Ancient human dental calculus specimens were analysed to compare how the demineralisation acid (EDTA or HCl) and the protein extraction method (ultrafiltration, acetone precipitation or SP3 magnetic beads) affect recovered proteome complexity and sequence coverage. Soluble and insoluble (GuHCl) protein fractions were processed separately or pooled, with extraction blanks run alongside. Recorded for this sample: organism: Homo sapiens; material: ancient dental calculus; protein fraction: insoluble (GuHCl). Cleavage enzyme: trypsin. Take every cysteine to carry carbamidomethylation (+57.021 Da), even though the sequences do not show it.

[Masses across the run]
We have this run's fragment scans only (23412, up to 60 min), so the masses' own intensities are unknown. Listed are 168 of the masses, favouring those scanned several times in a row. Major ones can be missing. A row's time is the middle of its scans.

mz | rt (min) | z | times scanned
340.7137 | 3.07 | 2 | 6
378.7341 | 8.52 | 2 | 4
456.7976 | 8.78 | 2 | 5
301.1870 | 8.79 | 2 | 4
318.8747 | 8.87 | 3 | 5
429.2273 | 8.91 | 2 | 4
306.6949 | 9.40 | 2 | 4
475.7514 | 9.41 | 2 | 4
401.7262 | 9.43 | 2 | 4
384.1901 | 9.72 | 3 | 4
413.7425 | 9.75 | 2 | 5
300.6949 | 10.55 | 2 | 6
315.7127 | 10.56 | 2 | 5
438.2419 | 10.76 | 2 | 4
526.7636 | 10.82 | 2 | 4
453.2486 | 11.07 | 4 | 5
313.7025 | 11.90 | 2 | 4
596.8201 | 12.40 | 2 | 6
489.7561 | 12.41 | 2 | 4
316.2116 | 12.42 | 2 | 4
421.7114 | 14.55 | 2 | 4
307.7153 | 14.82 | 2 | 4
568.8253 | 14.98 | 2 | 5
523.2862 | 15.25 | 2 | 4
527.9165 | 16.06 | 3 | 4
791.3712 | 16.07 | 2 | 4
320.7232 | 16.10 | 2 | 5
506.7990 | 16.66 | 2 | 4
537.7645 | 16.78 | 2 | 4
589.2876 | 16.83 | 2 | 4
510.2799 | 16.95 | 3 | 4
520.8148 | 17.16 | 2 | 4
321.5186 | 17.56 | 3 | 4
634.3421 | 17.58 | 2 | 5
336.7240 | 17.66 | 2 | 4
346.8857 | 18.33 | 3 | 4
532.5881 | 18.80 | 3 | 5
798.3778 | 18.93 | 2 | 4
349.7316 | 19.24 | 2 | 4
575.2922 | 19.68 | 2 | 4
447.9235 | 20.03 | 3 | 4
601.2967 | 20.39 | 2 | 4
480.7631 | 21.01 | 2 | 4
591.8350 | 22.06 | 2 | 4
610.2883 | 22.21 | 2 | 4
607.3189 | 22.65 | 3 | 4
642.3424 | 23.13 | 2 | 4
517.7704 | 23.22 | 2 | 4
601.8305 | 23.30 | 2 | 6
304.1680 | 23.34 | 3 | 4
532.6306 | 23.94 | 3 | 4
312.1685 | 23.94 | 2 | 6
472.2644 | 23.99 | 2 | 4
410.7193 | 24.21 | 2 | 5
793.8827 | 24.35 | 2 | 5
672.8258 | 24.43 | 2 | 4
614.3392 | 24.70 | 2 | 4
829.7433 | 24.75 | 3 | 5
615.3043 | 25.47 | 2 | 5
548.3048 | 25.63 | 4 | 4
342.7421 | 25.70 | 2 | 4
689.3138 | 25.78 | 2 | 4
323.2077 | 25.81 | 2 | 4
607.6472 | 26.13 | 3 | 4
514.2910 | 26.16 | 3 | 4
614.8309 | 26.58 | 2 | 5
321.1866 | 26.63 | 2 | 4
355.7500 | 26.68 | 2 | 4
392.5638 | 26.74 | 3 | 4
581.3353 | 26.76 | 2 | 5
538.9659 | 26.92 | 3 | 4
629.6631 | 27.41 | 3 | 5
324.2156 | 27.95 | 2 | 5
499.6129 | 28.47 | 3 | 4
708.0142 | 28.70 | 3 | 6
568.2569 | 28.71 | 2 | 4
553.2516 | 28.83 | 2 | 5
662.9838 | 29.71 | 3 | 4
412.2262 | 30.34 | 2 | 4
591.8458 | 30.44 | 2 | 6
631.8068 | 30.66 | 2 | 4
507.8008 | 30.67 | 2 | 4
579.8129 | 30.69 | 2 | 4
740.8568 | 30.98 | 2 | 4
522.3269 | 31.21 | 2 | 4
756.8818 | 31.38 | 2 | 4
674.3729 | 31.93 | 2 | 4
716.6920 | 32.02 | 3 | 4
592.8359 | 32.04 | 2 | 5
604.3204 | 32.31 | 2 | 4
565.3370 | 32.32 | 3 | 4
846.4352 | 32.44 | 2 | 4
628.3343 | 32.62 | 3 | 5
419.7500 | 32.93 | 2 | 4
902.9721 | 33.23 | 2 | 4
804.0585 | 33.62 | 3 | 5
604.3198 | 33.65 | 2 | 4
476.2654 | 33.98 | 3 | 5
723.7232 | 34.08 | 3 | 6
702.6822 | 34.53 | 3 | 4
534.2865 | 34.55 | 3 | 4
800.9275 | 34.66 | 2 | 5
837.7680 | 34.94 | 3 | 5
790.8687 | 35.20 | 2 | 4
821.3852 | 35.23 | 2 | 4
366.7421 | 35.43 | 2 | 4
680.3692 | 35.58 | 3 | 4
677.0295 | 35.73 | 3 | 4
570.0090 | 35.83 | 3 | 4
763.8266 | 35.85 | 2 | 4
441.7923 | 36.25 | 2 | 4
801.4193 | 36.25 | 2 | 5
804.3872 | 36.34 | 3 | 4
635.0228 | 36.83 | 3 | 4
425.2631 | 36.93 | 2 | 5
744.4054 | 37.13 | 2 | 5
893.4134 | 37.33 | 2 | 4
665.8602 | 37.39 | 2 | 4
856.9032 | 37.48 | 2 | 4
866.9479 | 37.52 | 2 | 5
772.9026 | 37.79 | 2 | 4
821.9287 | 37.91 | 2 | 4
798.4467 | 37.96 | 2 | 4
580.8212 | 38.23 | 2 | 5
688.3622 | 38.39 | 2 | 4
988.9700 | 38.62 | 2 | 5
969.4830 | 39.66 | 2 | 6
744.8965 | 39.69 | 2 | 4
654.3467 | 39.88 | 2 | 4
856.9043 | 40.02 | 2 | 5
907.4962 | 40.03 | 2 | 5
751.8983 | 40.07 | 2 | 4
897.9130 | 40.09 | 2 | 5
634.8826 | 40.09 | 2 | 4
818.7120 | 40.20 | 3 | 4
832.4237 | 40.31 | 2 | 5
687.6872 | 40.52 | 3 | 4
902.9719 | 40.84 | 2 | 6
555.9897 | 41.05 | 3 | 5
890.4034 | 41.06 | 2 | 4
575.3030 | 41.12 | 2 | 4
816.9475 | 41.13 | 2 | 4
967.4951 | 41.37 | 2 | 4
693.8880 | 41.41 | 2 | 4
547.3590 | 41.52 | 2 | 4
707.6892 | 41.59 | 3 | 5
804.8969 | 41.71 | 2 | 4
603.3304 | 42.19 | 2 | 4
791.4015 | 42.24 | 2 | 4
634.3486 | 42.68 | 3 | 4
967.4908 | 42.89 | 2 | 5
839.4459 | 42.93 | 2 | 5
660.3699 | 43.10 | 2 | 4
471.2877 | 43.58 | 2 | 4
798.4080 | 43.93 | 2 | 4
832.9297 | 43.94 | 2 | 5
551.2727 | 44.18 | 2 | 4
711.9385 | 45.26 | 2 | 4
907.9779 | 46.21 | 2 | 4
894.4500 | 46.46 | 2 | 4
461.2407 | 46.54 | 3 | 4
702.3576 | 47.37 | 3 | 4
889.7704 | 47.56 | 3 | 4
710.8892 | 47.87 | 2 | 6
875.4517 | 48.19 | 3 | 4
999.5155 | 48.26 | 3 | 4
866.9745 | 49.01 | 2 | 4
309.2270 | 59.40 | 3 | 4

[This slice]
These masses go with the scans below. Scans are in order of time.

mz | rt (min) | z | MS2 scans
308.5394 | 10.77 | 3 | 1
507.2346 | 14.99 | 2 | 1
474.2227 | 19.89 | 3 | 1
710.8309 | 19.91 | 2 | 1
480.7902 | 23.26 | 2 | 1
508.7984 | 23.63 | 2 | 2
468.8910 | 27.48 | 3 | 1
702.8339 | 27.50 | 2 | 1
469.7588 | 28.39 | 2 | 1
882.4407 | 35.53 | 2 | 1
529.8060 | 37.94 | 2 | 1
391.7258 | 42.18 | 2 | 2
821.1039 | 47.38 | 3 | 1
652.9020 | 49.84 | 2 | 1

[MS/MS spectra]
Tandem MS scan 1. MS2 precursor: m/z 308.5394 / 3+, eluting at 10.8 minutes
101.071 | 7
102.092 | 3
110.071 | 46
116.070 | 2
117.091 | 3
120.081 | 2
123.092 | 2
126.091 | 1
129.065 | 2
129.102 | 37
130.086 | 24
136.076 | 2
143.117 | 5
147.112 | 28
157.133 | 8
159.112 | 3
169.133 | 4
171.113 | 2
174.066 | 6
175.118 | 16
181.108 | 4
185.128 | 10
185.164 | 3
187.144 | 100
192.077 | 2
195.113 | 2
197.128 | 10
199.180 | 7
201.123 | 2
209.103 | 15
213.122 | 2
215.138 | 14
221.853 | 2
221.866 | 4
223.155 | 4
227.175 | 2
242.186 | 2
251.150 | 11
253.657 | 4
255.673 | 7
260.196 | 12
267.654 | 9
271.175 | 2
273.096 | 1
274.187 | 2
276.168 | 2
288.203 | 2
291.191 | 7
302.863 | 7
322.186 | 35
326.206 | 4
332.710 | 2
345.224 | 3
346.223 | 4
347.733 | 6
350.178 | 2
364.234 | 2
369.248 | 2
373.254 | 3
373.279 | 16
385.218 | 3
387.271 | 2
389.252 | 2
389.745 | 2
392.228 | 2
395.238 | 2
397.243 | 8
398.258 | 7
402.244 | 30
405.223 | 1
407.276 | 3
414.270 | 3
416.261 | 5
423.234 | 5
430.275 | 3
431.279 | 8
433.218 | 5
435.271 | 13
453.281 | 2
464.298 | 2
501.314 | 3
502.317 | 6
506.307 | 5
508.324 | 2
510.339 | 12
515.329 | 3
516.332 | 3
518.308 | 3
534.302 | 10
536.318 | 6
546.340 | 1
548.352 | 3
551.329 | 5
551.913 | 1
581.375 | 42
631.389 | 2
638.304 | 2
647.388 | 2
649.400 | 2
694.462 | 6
Likeliest peptide: KTLAHLLK, probability 99%
Annotated peaks: 110.071 -> immonium H, 129.102 -> y1-H2O+, 130.086 -> y1-NH3+, 147.112 -> y1+, 157.133 -> int(LA-CO), 181.108 -> int(AH-CO), 185.128 -> int(LA), 187.144 -> y3++, 197.128 -> int(TL-H2O), 199.180 -> int(LL-CO), 209.103 -> int(AH), 213.122 -> b2-NH3+, 215.138 -> int(TL), 223.155 -> int(HL-CO), 227.175 -> int(LL), 242.186 -> y2-H2O+, 251.150 -> int(HL), 255.673 -> y4++, 260.196 -> y2+, 267.654 -> b5-NH3++, 276.168 -> b5++, 291.191 -> y5++, 302.863 -> precursor-NH3+++, 322.186 -> int(LAH), 326.206 -> b3-NH3+, 332.710 -> b6++, 347.733 -> y6++, 364.234 -> int(HLL), 373.279 -> y3+, 389.252 -> b7++, 389.745 -> y7-NH3++, 397.243 -> b4-NH3+, 398.258 -> y7++, 414.270 -> b4+, 423.234 -> int(TLAH), 435.271 -> int(LAHL), 510.339 -> y4+, 534.302 -> b5-NH3+, 551.329 -> b5+, 581.375 -> y5+, 647.388 -> b6-NH3+, 694.462 -> y6+

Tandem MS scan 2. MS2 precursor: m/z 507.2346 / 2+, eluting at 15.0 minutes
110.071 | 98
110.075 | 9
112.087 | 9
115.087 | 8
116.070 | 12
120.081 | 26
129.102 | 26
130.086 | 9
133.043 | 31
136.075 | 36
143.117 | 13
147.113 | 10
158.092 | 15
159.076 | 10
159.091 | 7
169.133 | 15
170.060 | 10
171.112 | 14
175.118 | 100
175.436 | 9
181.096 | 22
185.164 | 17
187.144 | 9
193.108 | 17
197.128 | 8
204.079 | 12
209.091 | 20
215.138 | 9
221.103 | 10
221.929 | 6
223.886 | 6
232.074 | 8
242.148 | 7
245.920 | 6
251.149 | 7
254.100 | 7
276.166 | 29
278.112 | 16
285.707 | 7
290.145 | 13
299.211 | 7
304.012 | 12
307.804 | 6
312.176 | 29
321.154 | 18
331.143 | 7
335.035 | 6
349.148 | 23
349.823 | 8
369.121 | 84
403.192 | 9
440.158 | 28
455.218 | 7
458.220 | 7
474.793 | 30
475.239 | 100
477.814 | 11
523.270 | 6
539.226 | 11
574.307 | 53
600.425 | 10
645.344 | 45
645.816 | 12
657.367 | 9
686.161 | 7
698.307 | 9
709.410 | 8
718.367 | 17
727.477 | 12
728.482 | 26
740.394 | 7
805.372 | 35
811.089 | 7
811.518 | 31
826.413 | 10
Likeliest peptide: [-17.0265]-QPCAVYHR, probability 99%
Annotated peaks: 110.071 -> immonium H, 112.087 -> immonium R-NH3, 133.043 -> immonium C(cam), 136.075 -> immonium Y, 143.117 -> int(AV-CO), 158.092 -> y1-NH3+, 171.112 -> int(AV), 175.118 -> y1+, 181.096 -> a2+, 204.079 -> int(CA-CO), 209.091 -> b2+, 232.074 -> int(CA), 312.176 -> y2+, 331.143 -> int(CAV), 369.121 -> b3+, 403.192 -> y6++, 440.158 -> b4+, 475.239 -> y3+, 539.226 -> b5+, 574.307 -> y4+, 645.344 -> y5+, 805.372 -> y6+

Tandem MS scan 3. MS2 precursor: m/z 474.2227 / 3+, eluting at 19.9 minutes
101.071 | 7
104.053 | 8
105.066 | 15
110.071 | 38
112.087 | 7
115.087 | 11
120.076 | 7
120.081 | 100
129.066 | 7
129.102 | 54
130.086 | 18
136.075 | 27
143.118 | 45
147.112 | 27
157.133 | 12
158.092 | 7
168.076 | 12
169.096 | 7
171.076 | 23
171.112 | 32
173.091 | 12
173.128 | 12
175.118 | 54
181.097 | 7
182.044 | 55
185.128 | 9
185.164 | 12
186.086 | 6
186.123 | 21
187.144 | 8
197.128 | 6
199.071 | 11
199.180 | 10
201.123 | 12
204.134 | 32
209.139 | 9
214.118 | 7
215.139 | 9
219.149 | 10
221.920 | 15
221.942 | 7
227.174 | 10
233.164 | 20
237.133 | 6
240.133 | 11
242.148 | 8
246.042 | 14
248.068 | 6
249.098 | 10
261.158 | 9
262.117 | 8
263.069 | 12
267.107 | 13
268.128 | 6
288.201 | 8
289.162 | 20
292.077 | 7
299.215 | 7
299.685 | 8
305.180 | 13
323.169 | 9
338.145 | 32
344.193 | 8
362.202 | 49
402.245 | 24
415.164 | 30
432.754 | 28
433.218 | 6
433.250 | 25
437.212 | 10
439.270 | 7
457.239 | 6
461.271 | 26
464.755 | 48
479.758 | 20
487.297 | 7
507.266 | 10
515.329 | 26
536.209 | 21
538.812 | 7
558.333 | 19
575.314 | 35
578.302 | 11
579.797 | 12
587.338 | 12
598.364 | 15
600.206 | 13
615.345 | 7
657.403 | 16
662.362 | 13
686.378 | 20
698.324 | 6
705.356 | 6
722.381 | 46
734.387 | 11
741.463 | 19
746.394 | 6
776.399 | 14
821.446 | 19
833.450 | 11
Likeliest peptide: DM[+15.9949]AEHVFNVGTGK, probability 99%
Annotated peaks: 104.053 -> immonium M, 110.071 -> immonium H, 120.081 -> immonium F, 129.102 -> y1-H2O+, 130.086 -> y1-NH3+, 147.112 -> y1+, 173.091 -> y4-NH3++, 186.123 -> y2-H2O+, 199.071 -> b2-CH4SO+, 204.134 -> y2+, 263.069 -> b2+, 305.180 -> y3+, 338.145 -> int(AEH), 344.193 -> y4-H2O+, 362.202 -> y4+, 437.212 -> int(AEHV), 461.271 -> y5+, 479.758 -> y9++, 536.209 -> b5-CH4SO+, 575.314 -> y6+, 579.797 -> y11++, 600.206 -> b5+, 705.356 -> y7-NH3+, 722.381 -> y7+, 821.446 -> y8+

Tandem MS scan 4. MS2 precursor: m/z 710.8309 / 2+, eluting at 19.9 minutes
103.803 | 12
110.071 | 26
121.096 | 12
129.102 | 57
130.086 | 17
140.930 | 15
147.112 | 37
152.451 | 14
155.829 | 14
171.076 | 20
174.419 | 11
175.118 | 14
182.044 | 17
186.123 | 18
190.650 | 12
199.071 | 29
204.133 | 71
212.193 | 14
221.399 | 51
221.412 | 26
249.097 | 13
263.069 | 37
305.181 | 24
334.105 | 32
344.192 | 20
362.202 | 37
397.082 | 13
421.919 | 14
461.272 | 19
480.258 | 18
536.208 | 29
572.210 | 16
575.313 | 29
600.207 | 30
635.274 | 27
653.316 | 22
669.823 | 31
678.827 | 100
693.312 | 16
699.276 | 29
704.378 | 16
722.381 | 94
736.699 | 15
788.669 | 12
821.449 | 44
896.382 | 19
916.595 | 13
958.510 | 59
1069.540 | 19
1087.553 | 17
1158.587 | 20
The same neutral mass as scan 3, in a different charge state and at about the same time. Recurring here: scan 3's y1+, y2+, y3+, y4+, y5+, y6+, y7+ and y8+.
Likeliest peptide: DM[+15.9949]AEHVFNVGTGK, probability 99%
Annotated peaks: 110.071 -> immonium H, 129.102 -> y1-H2O+, 130.086 -> y1-NH3+, 147.112 -> y1+, 186.123 -> y2-H2O+, 199.071 -> b2-CH4SO+, 204.133 -> y2+, 263.069 -> b2+, 305.181 -> y3+, 334.105 -> b3+, 344.192 -> y4-H2O+, 362.202 -> y4+, 461.272 -> y5+, 536.208 -> b5-CH4SO+, 572.210 -> a5+, 575.313 -> y6+, 600.207 -> b5+, 635.274 -> b6-CH4SO+, 653.316 -> y12++, 678.827 -> precursor-CH4SO++, 699.276 -> b6+, 704.378 -> y7-H2O+, 722.381 -> y7+, 821.449 -> y8+, 896.382 -> b8-CH4SO+, 958.510 -> y9+, 1069.540 -> y10-H2O+, 1087.553 -> y10+, 1158.587 -> y11+

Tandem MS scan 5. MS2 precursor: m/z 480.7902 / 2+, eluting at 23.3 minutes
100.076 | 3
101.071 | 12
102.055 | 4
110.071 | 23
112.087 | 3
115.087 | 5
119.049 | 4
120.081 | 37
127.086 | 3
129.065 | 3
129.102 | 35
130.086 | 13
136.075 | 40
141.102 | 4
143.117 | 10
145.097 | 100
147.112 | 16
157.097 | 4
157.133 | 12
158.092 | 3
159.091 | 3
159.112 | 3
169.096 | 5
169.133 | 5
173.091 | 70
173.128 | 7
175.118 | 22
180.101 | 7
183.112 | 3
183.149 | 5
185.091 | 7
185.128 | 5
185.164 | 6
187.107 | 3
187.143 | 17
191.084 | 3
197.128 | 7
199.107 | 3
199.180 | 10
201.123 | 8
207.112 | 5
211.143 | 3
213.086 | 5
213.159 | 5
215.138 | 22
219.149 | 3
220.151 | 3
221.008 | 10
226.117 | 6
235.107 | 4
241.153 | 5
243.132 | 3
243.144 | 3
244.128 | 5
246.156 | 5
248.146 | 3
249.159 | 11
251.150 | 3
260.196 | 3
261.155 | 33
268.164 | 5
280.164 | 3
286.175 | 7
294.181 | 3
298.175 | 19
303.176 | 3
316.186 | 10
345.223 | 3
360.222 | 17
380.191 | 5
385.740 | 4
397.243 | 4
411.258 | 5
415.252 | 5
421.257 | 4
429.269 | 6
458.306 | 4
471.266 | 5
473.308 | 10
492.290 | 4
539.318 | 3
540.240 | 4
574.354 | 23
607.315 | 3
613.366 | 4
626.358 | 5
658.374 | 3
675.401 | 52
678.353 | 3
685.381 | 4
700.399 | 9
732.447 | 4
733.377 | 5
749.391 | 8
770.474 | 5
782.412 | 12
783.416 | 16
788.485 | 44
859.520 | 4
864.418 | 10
Likeliest peptide: TALTTLVNK, probability 99%
Annotated peaks: 129.102 -> y1-H2O+, 130.086 -> y1-NH3+, 145.097 -> a2+, 147.112 -> y1+, 157.133 -> int(AL-CO), 173.091 -> b2+, 185.128 -> int(AL), 185.164 -> int(LV-CO), 187.143 -> int(LT-CO), 197.128 -> int(LT-H2O), 213.159 -> int(LV), 215.138 -> int(LT), 243.144 -> y2-H2O+, 244.128 -> y2-NH3+, 261.155 -> y2+, 268.164 -> b3-H2O+, 286.175 -> b3+, 298.175 -> int(LTT-H2O), 316.186 -> int(LTT), 360.222 -> y3+, 385.740 -> y7-H2O++, 415.252 -> int(TTLV), 421.257 -> y8-H2O++, 429.269 -> int(LTTL), 473.308 -> y4+, 574.354 -> y5+, 658.374 -> y6-NH3+, 675.401 -> y6+, 770.474 -> y7-H2O+, 788.485 -> y7+, 859.520 -> y8+

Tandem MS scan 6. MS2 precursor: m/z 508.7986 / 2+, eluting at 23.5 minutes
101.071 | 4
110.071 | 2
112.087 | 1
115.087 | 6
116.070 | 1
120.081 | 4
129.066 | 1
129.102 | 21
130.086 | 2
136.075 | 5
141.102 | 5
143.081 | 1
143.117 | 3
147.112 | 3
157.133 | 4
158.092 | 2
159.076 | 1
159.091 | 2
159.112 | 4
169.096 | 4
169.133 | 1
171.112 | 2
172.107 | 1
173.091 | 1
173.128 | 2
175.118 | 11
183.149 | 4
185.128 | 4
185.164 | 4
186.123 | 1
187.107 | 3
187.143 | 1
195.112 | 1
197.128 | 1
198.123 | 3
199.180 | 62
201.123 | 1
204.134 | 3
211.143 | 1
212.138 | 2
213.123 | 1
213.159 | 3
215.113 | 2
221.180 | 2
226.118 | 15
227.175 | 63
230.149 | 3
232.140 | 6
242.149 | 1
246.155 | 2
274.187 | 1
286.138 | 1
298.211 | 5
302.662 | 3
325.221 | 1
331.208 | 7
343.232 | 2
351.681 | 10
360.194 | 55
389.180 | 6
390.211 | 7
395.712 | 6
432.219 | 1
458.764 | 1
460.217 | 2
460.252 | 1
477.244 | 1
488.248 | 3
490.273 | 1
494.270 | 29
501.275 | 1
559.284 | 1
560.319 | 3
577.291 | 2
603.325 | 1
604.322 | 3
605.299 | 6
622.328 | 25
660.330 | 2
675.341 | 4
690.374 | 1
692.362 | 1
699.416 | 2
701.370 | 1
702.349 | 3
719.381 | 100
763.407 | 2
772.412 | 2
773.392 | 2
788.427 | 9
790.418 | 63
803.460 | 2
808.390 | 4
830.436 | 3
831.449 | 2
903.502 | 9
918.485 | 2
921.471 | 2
Likeliest peptide: LLAPQYVGR, probability 99%
Annotated peaks: 101.071 -> immonium Q, 112.087 -> immonium R-NH3, 136.075 -> immonium Y, 141.102 -> int(AP-CO), 157.133 -> int(LA-CO), 158.092 -> y1-NH3+, 169.096 -> int(AP), 175.118 -> y1+, 185.128 -> int(LA), 198.123 -> int(PQ-CO), 199.180 -> a2+, 215.113 -> y2-NH3+, 226.118 -> int(PQ), 227.175 -> b2+, 232.140 -> y2+, 298.211 -> b3+, 331.208 -> y3+, 351.681 -> y6-NH3++, 360.194 -> y6++, 389.180 -> int(PQY), 395.712 -> y7++, 460.217 -> int(APQY), 477.244 -> y4-NH3+, 488.248 -> int(PQYV), 494.270 -> y4+, 605.299 -> y5-NH3+, 622.328 -> y5+, 702.349 -> y6-NH3+, 719.381 -> y6+, 773.392 -> y7-NH3+, 790.418 -> y7+, 903.502 -> y8+

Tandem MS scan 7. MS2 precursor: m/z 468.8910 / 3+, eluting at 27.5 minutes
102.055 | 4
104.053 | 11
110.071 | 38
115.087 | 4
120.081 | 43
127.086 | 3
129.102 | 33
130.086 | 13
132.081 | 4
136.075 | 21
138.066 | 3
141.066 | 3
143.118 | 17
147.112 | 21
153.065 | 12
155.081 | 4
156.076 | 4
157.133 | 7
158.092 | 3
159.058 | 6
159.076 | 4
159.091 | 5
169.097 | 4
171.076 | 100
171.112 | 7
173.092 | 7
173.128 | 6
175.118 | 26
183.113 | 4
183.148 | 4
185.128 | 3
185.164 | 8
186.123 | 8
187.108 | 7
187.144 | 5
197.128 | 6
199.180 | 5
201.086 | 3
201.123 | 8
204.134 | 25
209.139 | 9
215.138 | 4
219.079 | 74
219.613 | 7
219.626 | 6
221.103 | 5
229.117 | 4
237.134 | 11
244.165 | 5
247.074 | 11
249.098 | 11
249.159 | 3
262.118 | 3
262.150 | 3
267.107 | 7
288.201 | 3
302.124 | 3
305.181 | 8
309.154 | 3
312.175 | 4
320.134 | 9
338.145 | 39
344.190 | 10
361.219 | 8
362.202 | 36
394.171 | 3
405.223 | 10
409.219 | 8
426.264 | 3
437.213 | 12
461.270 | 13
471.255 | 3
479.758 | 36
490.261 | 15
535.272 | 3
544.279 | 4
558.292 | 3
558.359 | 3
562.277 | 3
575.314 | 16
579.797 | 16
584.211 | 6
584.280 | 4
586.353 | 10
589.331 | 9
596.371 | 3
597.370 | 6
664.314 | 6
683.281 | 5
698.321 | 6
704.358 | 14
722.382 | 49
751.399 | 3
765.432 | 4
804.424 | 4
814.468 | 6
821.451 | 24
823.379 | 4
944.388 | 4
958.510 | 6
Against scan 3, the neutral mass is about 16.00 Da lighter. Recurring here: scan 3's y3+, y4+, y5+, y6+, y7+, y8+, y9++ and y11++. Shifted by that mass: scan 3's b2+ to 247.074, b5+ to 584.211.
Likeliest peptide: DMAEHVFNVGTGK, probability 99%
Annotated peaks: 102.055 -> immonium E, 104.053 -> immonium M, 110.071 -> immonium H, 120.081 -> immonium F, 129.102 -> y1-H2O+, 130.086 -> y1-NH3+, 141.066 -> int(GT-H2O), 147.112 -> y1+, 159.076 -> int(GT), 173.092 -> y4-NH3++, 186.123 -> y2-H2O+, 187.108 -> y2-NH3+, 201.086 -> int(AE), 204.134 -> y2+, 209.139 -> int(HV-CO), 219.079 -> a2+, 237.134 -> int(HV), 247.074 -> b2+, 249.098 -> int(EH-H2O), 262.118 -> int(FN), 267.107 -> int(EH), 305.181 -> y3+, 320.134 -> int(AEH-H2O), 338.145 -> int(AEH), 344.190 -> y4-H2O+, 362.202 -> y4+, 437.213 -> int(AEHV), 461.270 -> y5+, 479.758 -> y9++, 535.272 -> y10-H2O++, 544.279 -> y10++, 558.292 -> y6-NH3+, 575.314 -> y6+, 579.797 -> y11++, 584.211 -> b5+, 683.281 -> b6+, 722.382 -> y7+, 804.424 -> y8-NH3+, 821.451 -> y8+, 944.388 -> b8+, 958.510 -> y9+

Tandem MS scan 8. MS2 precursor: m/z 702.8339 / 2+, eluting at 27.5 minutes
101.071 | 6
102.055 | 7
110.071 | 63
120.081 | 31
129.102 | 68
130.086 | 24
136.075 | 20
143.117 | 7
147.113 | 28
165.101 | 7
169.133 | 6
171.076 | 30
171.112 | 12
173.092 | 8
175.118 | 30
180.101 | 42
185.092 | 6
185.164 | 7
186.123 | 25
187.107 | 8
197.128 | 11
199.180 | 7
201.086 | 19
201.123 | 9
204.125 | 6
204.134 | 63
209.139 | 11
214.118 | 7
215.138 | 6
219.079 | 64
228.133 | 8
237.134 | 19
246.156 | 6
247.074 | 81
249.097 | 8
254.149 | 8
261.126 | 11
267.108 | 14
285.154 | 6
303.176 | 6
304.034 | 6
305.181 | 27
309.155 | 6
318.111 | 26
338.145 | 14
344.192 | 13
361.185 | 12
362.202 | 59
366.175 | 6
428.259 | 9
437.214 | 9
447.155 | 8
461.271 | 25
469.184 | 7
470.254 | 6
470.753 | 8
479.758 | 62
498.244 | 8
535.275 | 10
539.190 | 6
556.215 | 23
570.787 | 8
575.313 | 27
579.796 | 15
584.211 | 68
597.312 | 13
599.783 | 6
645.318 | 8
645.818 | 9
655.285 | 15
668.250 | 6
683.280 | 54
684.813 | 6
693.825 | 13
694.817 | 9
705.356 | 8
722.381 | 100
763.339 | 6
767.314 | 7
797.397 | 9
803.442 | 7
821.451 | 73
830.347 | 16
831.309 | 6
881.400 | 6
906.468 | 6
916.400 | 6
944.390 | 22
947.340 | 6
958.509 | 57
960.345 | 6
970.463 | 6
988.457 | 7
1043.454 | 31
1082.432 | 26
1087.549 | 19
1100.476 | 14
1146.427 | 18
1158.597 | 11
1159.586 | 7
Same neutral mass as scan 7, in a different charge state and at about the same time. The peaks in common include that scan's y4+, y5+, y6+, y7+, y8+, y9+, y9++ and y11++.
Likeliest peptide: DMAEHVFNVGTGK, probability 99%
Annotated peaks: 102.055 -> immonium E, 110.071 -> immonium H, 120.081 -> immonium F, 129.102 -> y1-H2O+, 130.086 -> y1-NH3+, 147.113 -> y1+, 173.092 -> int(AE-CO), 186.123 -> y2-H2O+, 187.107 -> y2-NH3+, 201.086 -> int(AE), 204.134 -> y2+, 209.139 -> int(HV-CO), 214.118 -> int(NV), 219.079 -> a2+, 237.134 -> int(HV), 247.074 -> b2+, 249.097 -> int(EH-H2O), 267.108 -> int(EH), 305.181 -> y3+, 318.111 -> b3+, 338.145 -> int(AEH), 344.192 -> y4-H2O+, 361.185 -> int(VFN), 362.202 -> y4+, 366.175 -> int(EHV), 437.214 -> int(AEHV), 447.155 -> b4+, 461.271 -> y5+, 469.184 -> int(MAEH), 470.753 -> y9-H2O++, 479.758 -> y9++, 498.244 -> int(HVFN), 535.275 -> y10-H2O++, 556.215 -> a5+, 570.787 -> y11-H2O++, 575.313 -> y6+, 579.796 -> y11++, 584.211 -> b5+, 645.318 -> y12++, 645.818 -> y12++ 13C, 655.285 -> a6+, 683.280 -> b6+, 693.825 -> precursor-H2O++, 705.356 -> y7-NH3+, 722.381 -> y7+, 803.442 -> y8-H2O+, 821.451 -> y8+, 830.347 -> b7+, 916.400 -> a8+, 944.390 -> b8+, 958.509 -> y9+, 1043.454 -> b9+, 1087.549 -> y10+, 1100.476 -> b10+, 1158.597 -> y11+

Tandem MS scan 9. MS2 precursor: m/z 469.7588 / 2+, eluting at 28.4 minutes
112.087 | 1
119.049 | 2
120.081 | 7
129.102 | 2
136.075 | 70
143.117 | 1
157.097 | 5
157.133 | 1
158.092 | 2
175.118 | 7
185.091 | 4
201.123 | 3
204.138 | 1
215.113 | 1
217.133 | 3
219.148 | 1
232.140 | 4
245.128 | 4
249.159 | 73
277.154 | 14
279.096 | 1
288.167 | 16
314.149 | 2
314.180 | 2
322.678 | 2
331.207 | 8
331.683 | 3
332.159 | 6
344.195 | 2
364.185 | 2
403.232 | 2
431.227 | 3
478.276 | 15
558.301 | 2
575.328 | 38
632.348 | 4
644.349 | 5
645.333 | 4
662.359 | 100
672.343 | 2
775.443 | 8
Likeliest peptide: YISPFVGR, probability 99%
Annotated peaks: 112.087 -> immonium R-NH3, 120.081 -> immonium F, 129.102 -> int(VG-CO), 136.075 -> immonium Y, 157.097 -> int(VG), 158.092 -> y1-NH3+, 175.118 -> y1+, 185.091 -> int(SP), 201.123 -> int(IS), 215.113 -> y2-NH3+, 217.133 -> int(PF-CO), 232.140 -> y2+, 245.128 -> int(PF), 249.159 -> a2+, 277.154 -> b2+, 288.167 -> y5++, 314.149 -> int(SPF-H2O), 314.180 -> y3-NH3+, 322.678 -> y6-H2O++, 331.207 -> y3+, 331.683 -> y6++, 332.159 -> int(SPF), 344.195 -> int(PFV), 364.185 -> b3+, 431.227 -> int(SPFV), 478.276 -> y4+, 558.301 -> y5-NH3+, 575.328 -> y5+, 644.349 -> y6-H2O+, 645.333 -> y6-NH3+, 662.359 -> y6+, 775.443 -> y7+

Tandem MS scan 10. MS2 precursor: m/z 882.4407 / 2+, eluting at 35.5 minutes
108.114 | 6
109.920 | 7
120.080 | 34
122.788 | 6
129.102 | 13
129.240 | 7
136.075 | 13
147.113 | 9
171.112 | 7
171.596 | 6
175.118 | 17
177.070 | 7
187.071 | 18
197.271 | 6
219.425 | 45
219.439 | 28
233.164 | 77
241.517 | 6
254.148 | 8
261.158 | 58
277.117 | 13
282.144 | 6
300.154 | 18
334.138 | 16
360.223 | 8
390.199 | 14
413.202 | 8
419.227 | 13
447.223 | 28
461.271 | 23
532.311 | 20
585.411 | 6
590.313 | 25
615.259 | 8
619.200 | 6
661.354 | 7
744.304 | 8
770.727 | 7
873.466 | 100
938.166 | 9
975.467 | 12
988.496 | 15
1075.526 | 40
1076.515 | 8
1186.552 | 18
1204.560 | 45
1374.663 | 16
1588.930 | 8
Likeliest peptide: LFEGIESDPSVETVNK, probability 99%
Annotated peaks: 120.080 -> immonium F, 129.102 -> y1-H2O+, 147.113 -> y1+, 171.112 -> int(GI), 187.071 -> int(EG), 233.164 -> a2+, 261.158 -> b2+, 277.117 -> int(FE), 282.144 -> int(EGI-H2O), 300.154 -> int(EGI), 334.138 -> int(FEG), 360.223 -> y3+, 390.199 -> b3+, 413.202 -> int(PSVE), 419.227 -> a4+, 447.223 -> b4+, 461.271 -> y4+, 590.313 -> y5+, 873.466 -> y8+, 988.496 -> y9+, 1075.526 -> y10+, 1186.552 -> y11-H2O+, 1204.560 -> y11+, 1374.663 -> y13+

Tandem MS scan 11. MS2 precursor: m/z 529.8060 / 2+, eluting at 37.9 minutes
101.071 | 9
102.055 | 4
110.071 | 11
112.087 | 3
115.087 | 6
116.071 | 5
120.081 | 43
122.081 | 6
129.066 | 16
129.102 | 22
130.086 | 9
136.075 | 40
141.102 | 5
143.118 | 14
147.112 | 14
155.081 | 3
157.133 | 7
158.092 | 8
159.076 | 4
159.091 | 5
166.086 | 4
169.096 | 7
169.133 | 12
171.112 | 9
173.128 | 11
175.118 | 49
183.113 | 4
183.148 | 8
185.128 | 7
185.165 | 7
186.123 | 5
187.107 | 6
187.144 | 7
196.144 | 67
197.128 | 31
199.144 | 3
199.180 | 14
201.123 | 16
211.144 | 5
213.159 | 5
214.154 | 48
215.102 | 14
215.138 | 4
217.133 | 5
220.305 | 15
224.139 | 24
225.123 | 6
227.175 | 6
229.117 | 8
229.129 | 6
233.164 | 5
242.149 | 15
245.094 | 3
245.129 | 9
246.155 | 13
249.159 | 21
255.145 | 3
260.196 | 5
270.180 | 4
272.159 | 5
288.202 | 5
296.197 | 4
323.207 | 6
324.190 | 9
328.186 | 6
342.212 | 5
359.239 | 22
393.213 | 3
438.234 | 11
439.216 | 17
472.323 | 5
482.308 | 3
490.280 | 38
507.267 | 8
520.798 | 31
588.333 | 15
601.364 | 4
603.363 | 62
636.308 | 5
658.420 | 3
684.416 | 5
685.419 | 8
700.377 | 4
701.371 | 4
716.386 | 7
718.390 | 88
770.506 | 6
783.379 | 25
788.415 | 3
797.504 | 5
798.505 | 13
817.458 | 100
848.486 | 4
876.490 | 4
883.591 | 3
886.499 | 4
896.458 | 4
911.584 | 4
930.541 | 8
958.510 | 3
Likeliest peptide: QIVDLMIAR, probability 99%
Annotated peaks: 101.071 -> a1+, 112.087 -> immonium R-NH3, 157.133 -> int(IA-CO), 158.092 -> y1-NH3+, 175.118 -> y1+, 185.128 -> int(IA), 185.165 -> int(IV-CO), 187.107 -> int(VD-CO), 201.123 -> int(DL-CO), 213.159 -> int(IV), 214.154 -> a2+, 215.102 -> int(VD), 224.139 -> b2-H2O+, 225.123 -> b2-NH3+, 229.117 -> int(DL), 229.129 -> y2-NH3+, 242.149 -> b2+, 245.129 -> int(LM), 246.155 -> y2+, 323.207 -> b3-H2O+, 324.190 -> b3-NH3+, 328.186 -> int(IVD), 342.212 -> y3-NH3+, 359.239 -> y3+, 438.234 -> b4-H2O+, 439.216 -> b4-NH3+, 490.280 -> y4+, 520.798 -> precursor-H2O++, 603.363 -> y5+, 718.390 -> y6+, 817.458 -> y7+, 930.541 -> y8+

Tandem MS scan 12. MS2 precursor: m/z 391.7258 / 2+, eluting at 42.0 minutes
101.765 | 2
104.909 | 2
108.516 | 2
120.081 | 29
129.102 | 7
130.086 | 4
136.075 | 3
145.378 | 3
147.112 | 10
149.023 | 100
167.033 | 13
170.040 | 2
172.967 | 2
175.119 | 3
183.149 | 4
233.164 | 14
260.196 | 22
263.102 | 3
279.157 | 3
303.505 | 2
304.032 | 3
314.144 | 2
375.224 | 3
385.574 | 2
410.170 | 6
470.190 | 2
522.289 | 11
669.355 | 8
Likeliest peptide: no reliable match

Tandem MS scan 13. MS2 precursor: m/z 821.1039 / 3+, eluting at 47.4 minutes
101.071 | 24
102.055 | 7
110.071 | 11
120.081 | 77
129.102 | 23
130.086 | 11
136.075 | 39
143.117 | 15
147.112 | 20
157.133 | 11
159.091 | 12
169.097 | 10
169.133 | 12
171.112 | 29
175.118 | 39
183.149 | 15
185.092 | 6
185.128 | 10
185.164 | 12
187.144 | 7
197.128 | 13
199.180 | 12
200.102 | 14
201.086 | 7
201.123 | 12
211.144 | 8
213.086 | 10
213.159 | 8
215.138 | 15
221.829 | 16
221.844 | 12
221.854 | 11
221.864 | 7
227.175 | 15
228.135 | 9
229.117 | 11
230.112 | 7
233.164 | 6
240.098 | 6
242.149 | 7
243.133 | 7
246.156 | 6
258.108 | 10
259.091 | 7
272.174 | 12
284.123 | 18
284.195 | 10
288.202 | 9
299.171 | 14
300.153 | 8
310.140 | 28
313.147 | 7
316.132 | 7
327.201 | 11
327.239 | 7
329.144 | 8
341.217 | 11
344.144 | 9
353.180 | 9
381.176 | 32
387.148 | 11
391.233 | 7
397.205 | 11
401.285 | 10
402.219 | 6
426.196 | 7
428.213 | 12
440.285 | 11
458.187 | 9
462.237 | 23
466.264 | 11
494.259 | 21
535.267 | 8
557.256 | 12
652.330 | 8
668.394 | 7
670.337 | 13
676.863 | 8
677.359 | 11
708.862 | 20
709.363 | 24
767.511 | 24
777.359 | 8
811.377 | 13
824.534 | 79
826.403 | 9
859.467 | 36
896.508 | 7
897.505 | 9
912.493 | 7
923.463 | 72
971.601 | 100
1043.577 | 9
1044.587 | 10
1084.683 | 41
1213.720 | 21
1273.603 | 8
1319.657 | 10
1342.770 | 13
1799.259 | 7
Likeliest peptide: IIGAVVDVEFPPDAIPAM[+15.9949]YNALK as its M+2 isotope, probability 90%
Annotated peaks: 102.055 -> immonium E, 120.081 -> immonium F, 129.102 -> y1-H2O+, 130.086 -> y1-NH3+, 136.075 -> immonium Y, 147.112 -> y1+, 199.180 -> a2+, 227.175 -> b2+, 228.135 -> int(GAV), 242.149 -> int(IGA), 284.123 -> int(PDA), 284.195 -> b3+, 299.171 -> int(NAL), 300.153 -> int(DAI), 310.140 -> int(PPD), 316.132 -> int(PAM[+15.9949]), 327.201 -> int(GAVV), 341.217 -> int(IGAV), 344.144 -> int(DVE), 381.176 -> int(PPDA), 397.205 -> int(PDAI), 462.237 -> y8++, 494.259 -> int(PPDAI), 668.394 -> b7+, 676.863 -> y13-CH4SO++, 677.359 -> y13-CH4SO++ 13C, 708.862 -> y13++, 709.363 -> y13++ 13C, 826.403 -> y7+, 859.467 -> y8-CH4SO+, 896.508 -> b9+, 897.505 -> b9+ 13C, 923.463 -> y8+, 1043.577 -> b10+, 1044.587 -> b10+ 13C, 1319.657 -> y12+

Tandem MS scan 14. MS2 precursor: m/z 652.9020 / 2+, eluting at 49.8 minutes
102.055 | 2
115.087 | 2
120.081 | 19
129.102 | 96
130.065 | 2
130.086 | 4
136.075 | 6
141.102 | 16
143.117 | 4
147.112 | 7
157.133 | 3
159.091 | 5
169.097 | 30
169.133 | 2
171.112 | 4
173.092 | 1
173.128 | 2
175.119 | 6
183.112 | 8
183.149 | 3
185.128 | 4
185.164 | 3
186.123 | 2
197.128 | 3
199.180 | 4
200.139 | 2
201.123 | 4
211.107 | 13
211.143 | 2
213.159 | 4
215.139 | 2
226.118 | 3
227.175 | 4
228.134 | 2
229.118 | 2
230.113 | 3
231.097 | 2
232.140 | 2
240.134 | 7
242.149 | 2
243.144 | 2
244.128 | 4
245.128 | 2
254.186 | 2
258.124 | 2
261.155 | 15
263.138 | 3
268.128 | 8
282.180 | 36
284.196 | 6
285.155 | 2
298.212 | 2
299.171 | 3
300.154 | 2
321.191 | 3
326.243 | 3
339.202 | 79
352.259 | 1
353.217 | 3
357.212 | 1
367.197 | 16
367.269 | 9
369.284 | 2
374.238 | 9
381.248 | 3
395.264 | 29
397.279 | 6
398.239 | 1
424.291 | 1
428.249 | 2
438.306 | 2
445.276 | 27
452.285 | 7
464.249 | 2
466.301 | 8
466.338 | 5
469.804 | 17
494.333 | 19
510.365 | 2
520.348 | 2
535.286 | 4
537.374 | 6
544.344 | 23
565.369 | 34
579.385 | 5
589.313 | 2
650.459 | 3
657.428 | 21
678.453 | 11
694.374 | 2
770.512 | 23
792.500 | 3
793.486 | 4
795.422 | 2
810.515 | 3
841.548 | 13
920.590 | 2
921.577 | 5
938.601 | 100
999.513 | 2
Likeliest peptide: [-17.0265]-QVGVPALLVALNK, probability 99%
Annotated peaks: 129.102 -> y1-H2O+, 130.086 -> y1-NH3+, 147.112 -> y1+, 183.112 -> a2+, 211.107 -> b2+, 240.134 -> a3+, 243.144 -> y2-H2O+, 244.128 -> y2-NH3+, 261.155 -> y2+, 268.128 -> b3+, 282.180 -> int(PAL), 284.196 -> int(LVA), 298.212 -> int(ALL), 299.171 -> int(ALN), 326.243 -> int(LLV), 339.202 -> a4+, 353.217 -> int(VGVP), 357.212 -> y3-NH3+, 367.197 -> b4+, 374.238 -> y3+, 381.248 -> int(VPAL), 395.264 -> int(PALL), 397.279 -> int(ALLV), 398.239 -> int(VALN), 428.249 -> y4-NH3+, 445.276 -> y4+, 464.249 -> b5+, 469.804 -> y9++, 494.333 -> int(PALLV), 535.286 -> b6+, 544.344 -> y5+, 565.369 -> int(PALLVA), 657.428 -> y6+, 770.512 -> y7+, 841.548 -> y8+, 921.577 -> y9-NH3+, 938.601 -> y9+

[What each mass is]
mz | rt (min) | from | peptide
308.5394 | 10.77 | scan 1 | KTLAHLLK
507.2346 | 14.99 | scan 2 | [-17.0265]-QPCAVYHR
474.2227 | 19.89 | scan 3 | DM[+15.9949]AEHVFNVGTGK
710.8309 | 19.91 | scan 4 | DM[+15.9949]AEHVFNVGTGK
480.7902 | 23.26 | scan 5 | TALTTLVNK
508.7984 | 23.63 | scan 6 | LLAPQYVGR
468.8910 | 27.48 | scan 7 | DMAEHVFNVGTGK
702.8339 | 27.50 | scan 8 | DMAEHVFNVGTGK
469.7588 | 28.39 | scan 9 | YISPFVGR
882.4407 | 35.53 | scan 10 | LFEGIESDPSVETVNK
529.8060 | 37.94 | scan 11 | QIVDLMIAR
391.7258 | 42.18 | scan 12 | unassigned
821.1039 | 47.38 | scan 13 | IIGAVVDVEFPPDAIPAM[+15.9949]YNALK as its M+2 isotope
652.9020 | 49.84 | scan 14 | [-17.0265]-QVGVPALLVALNK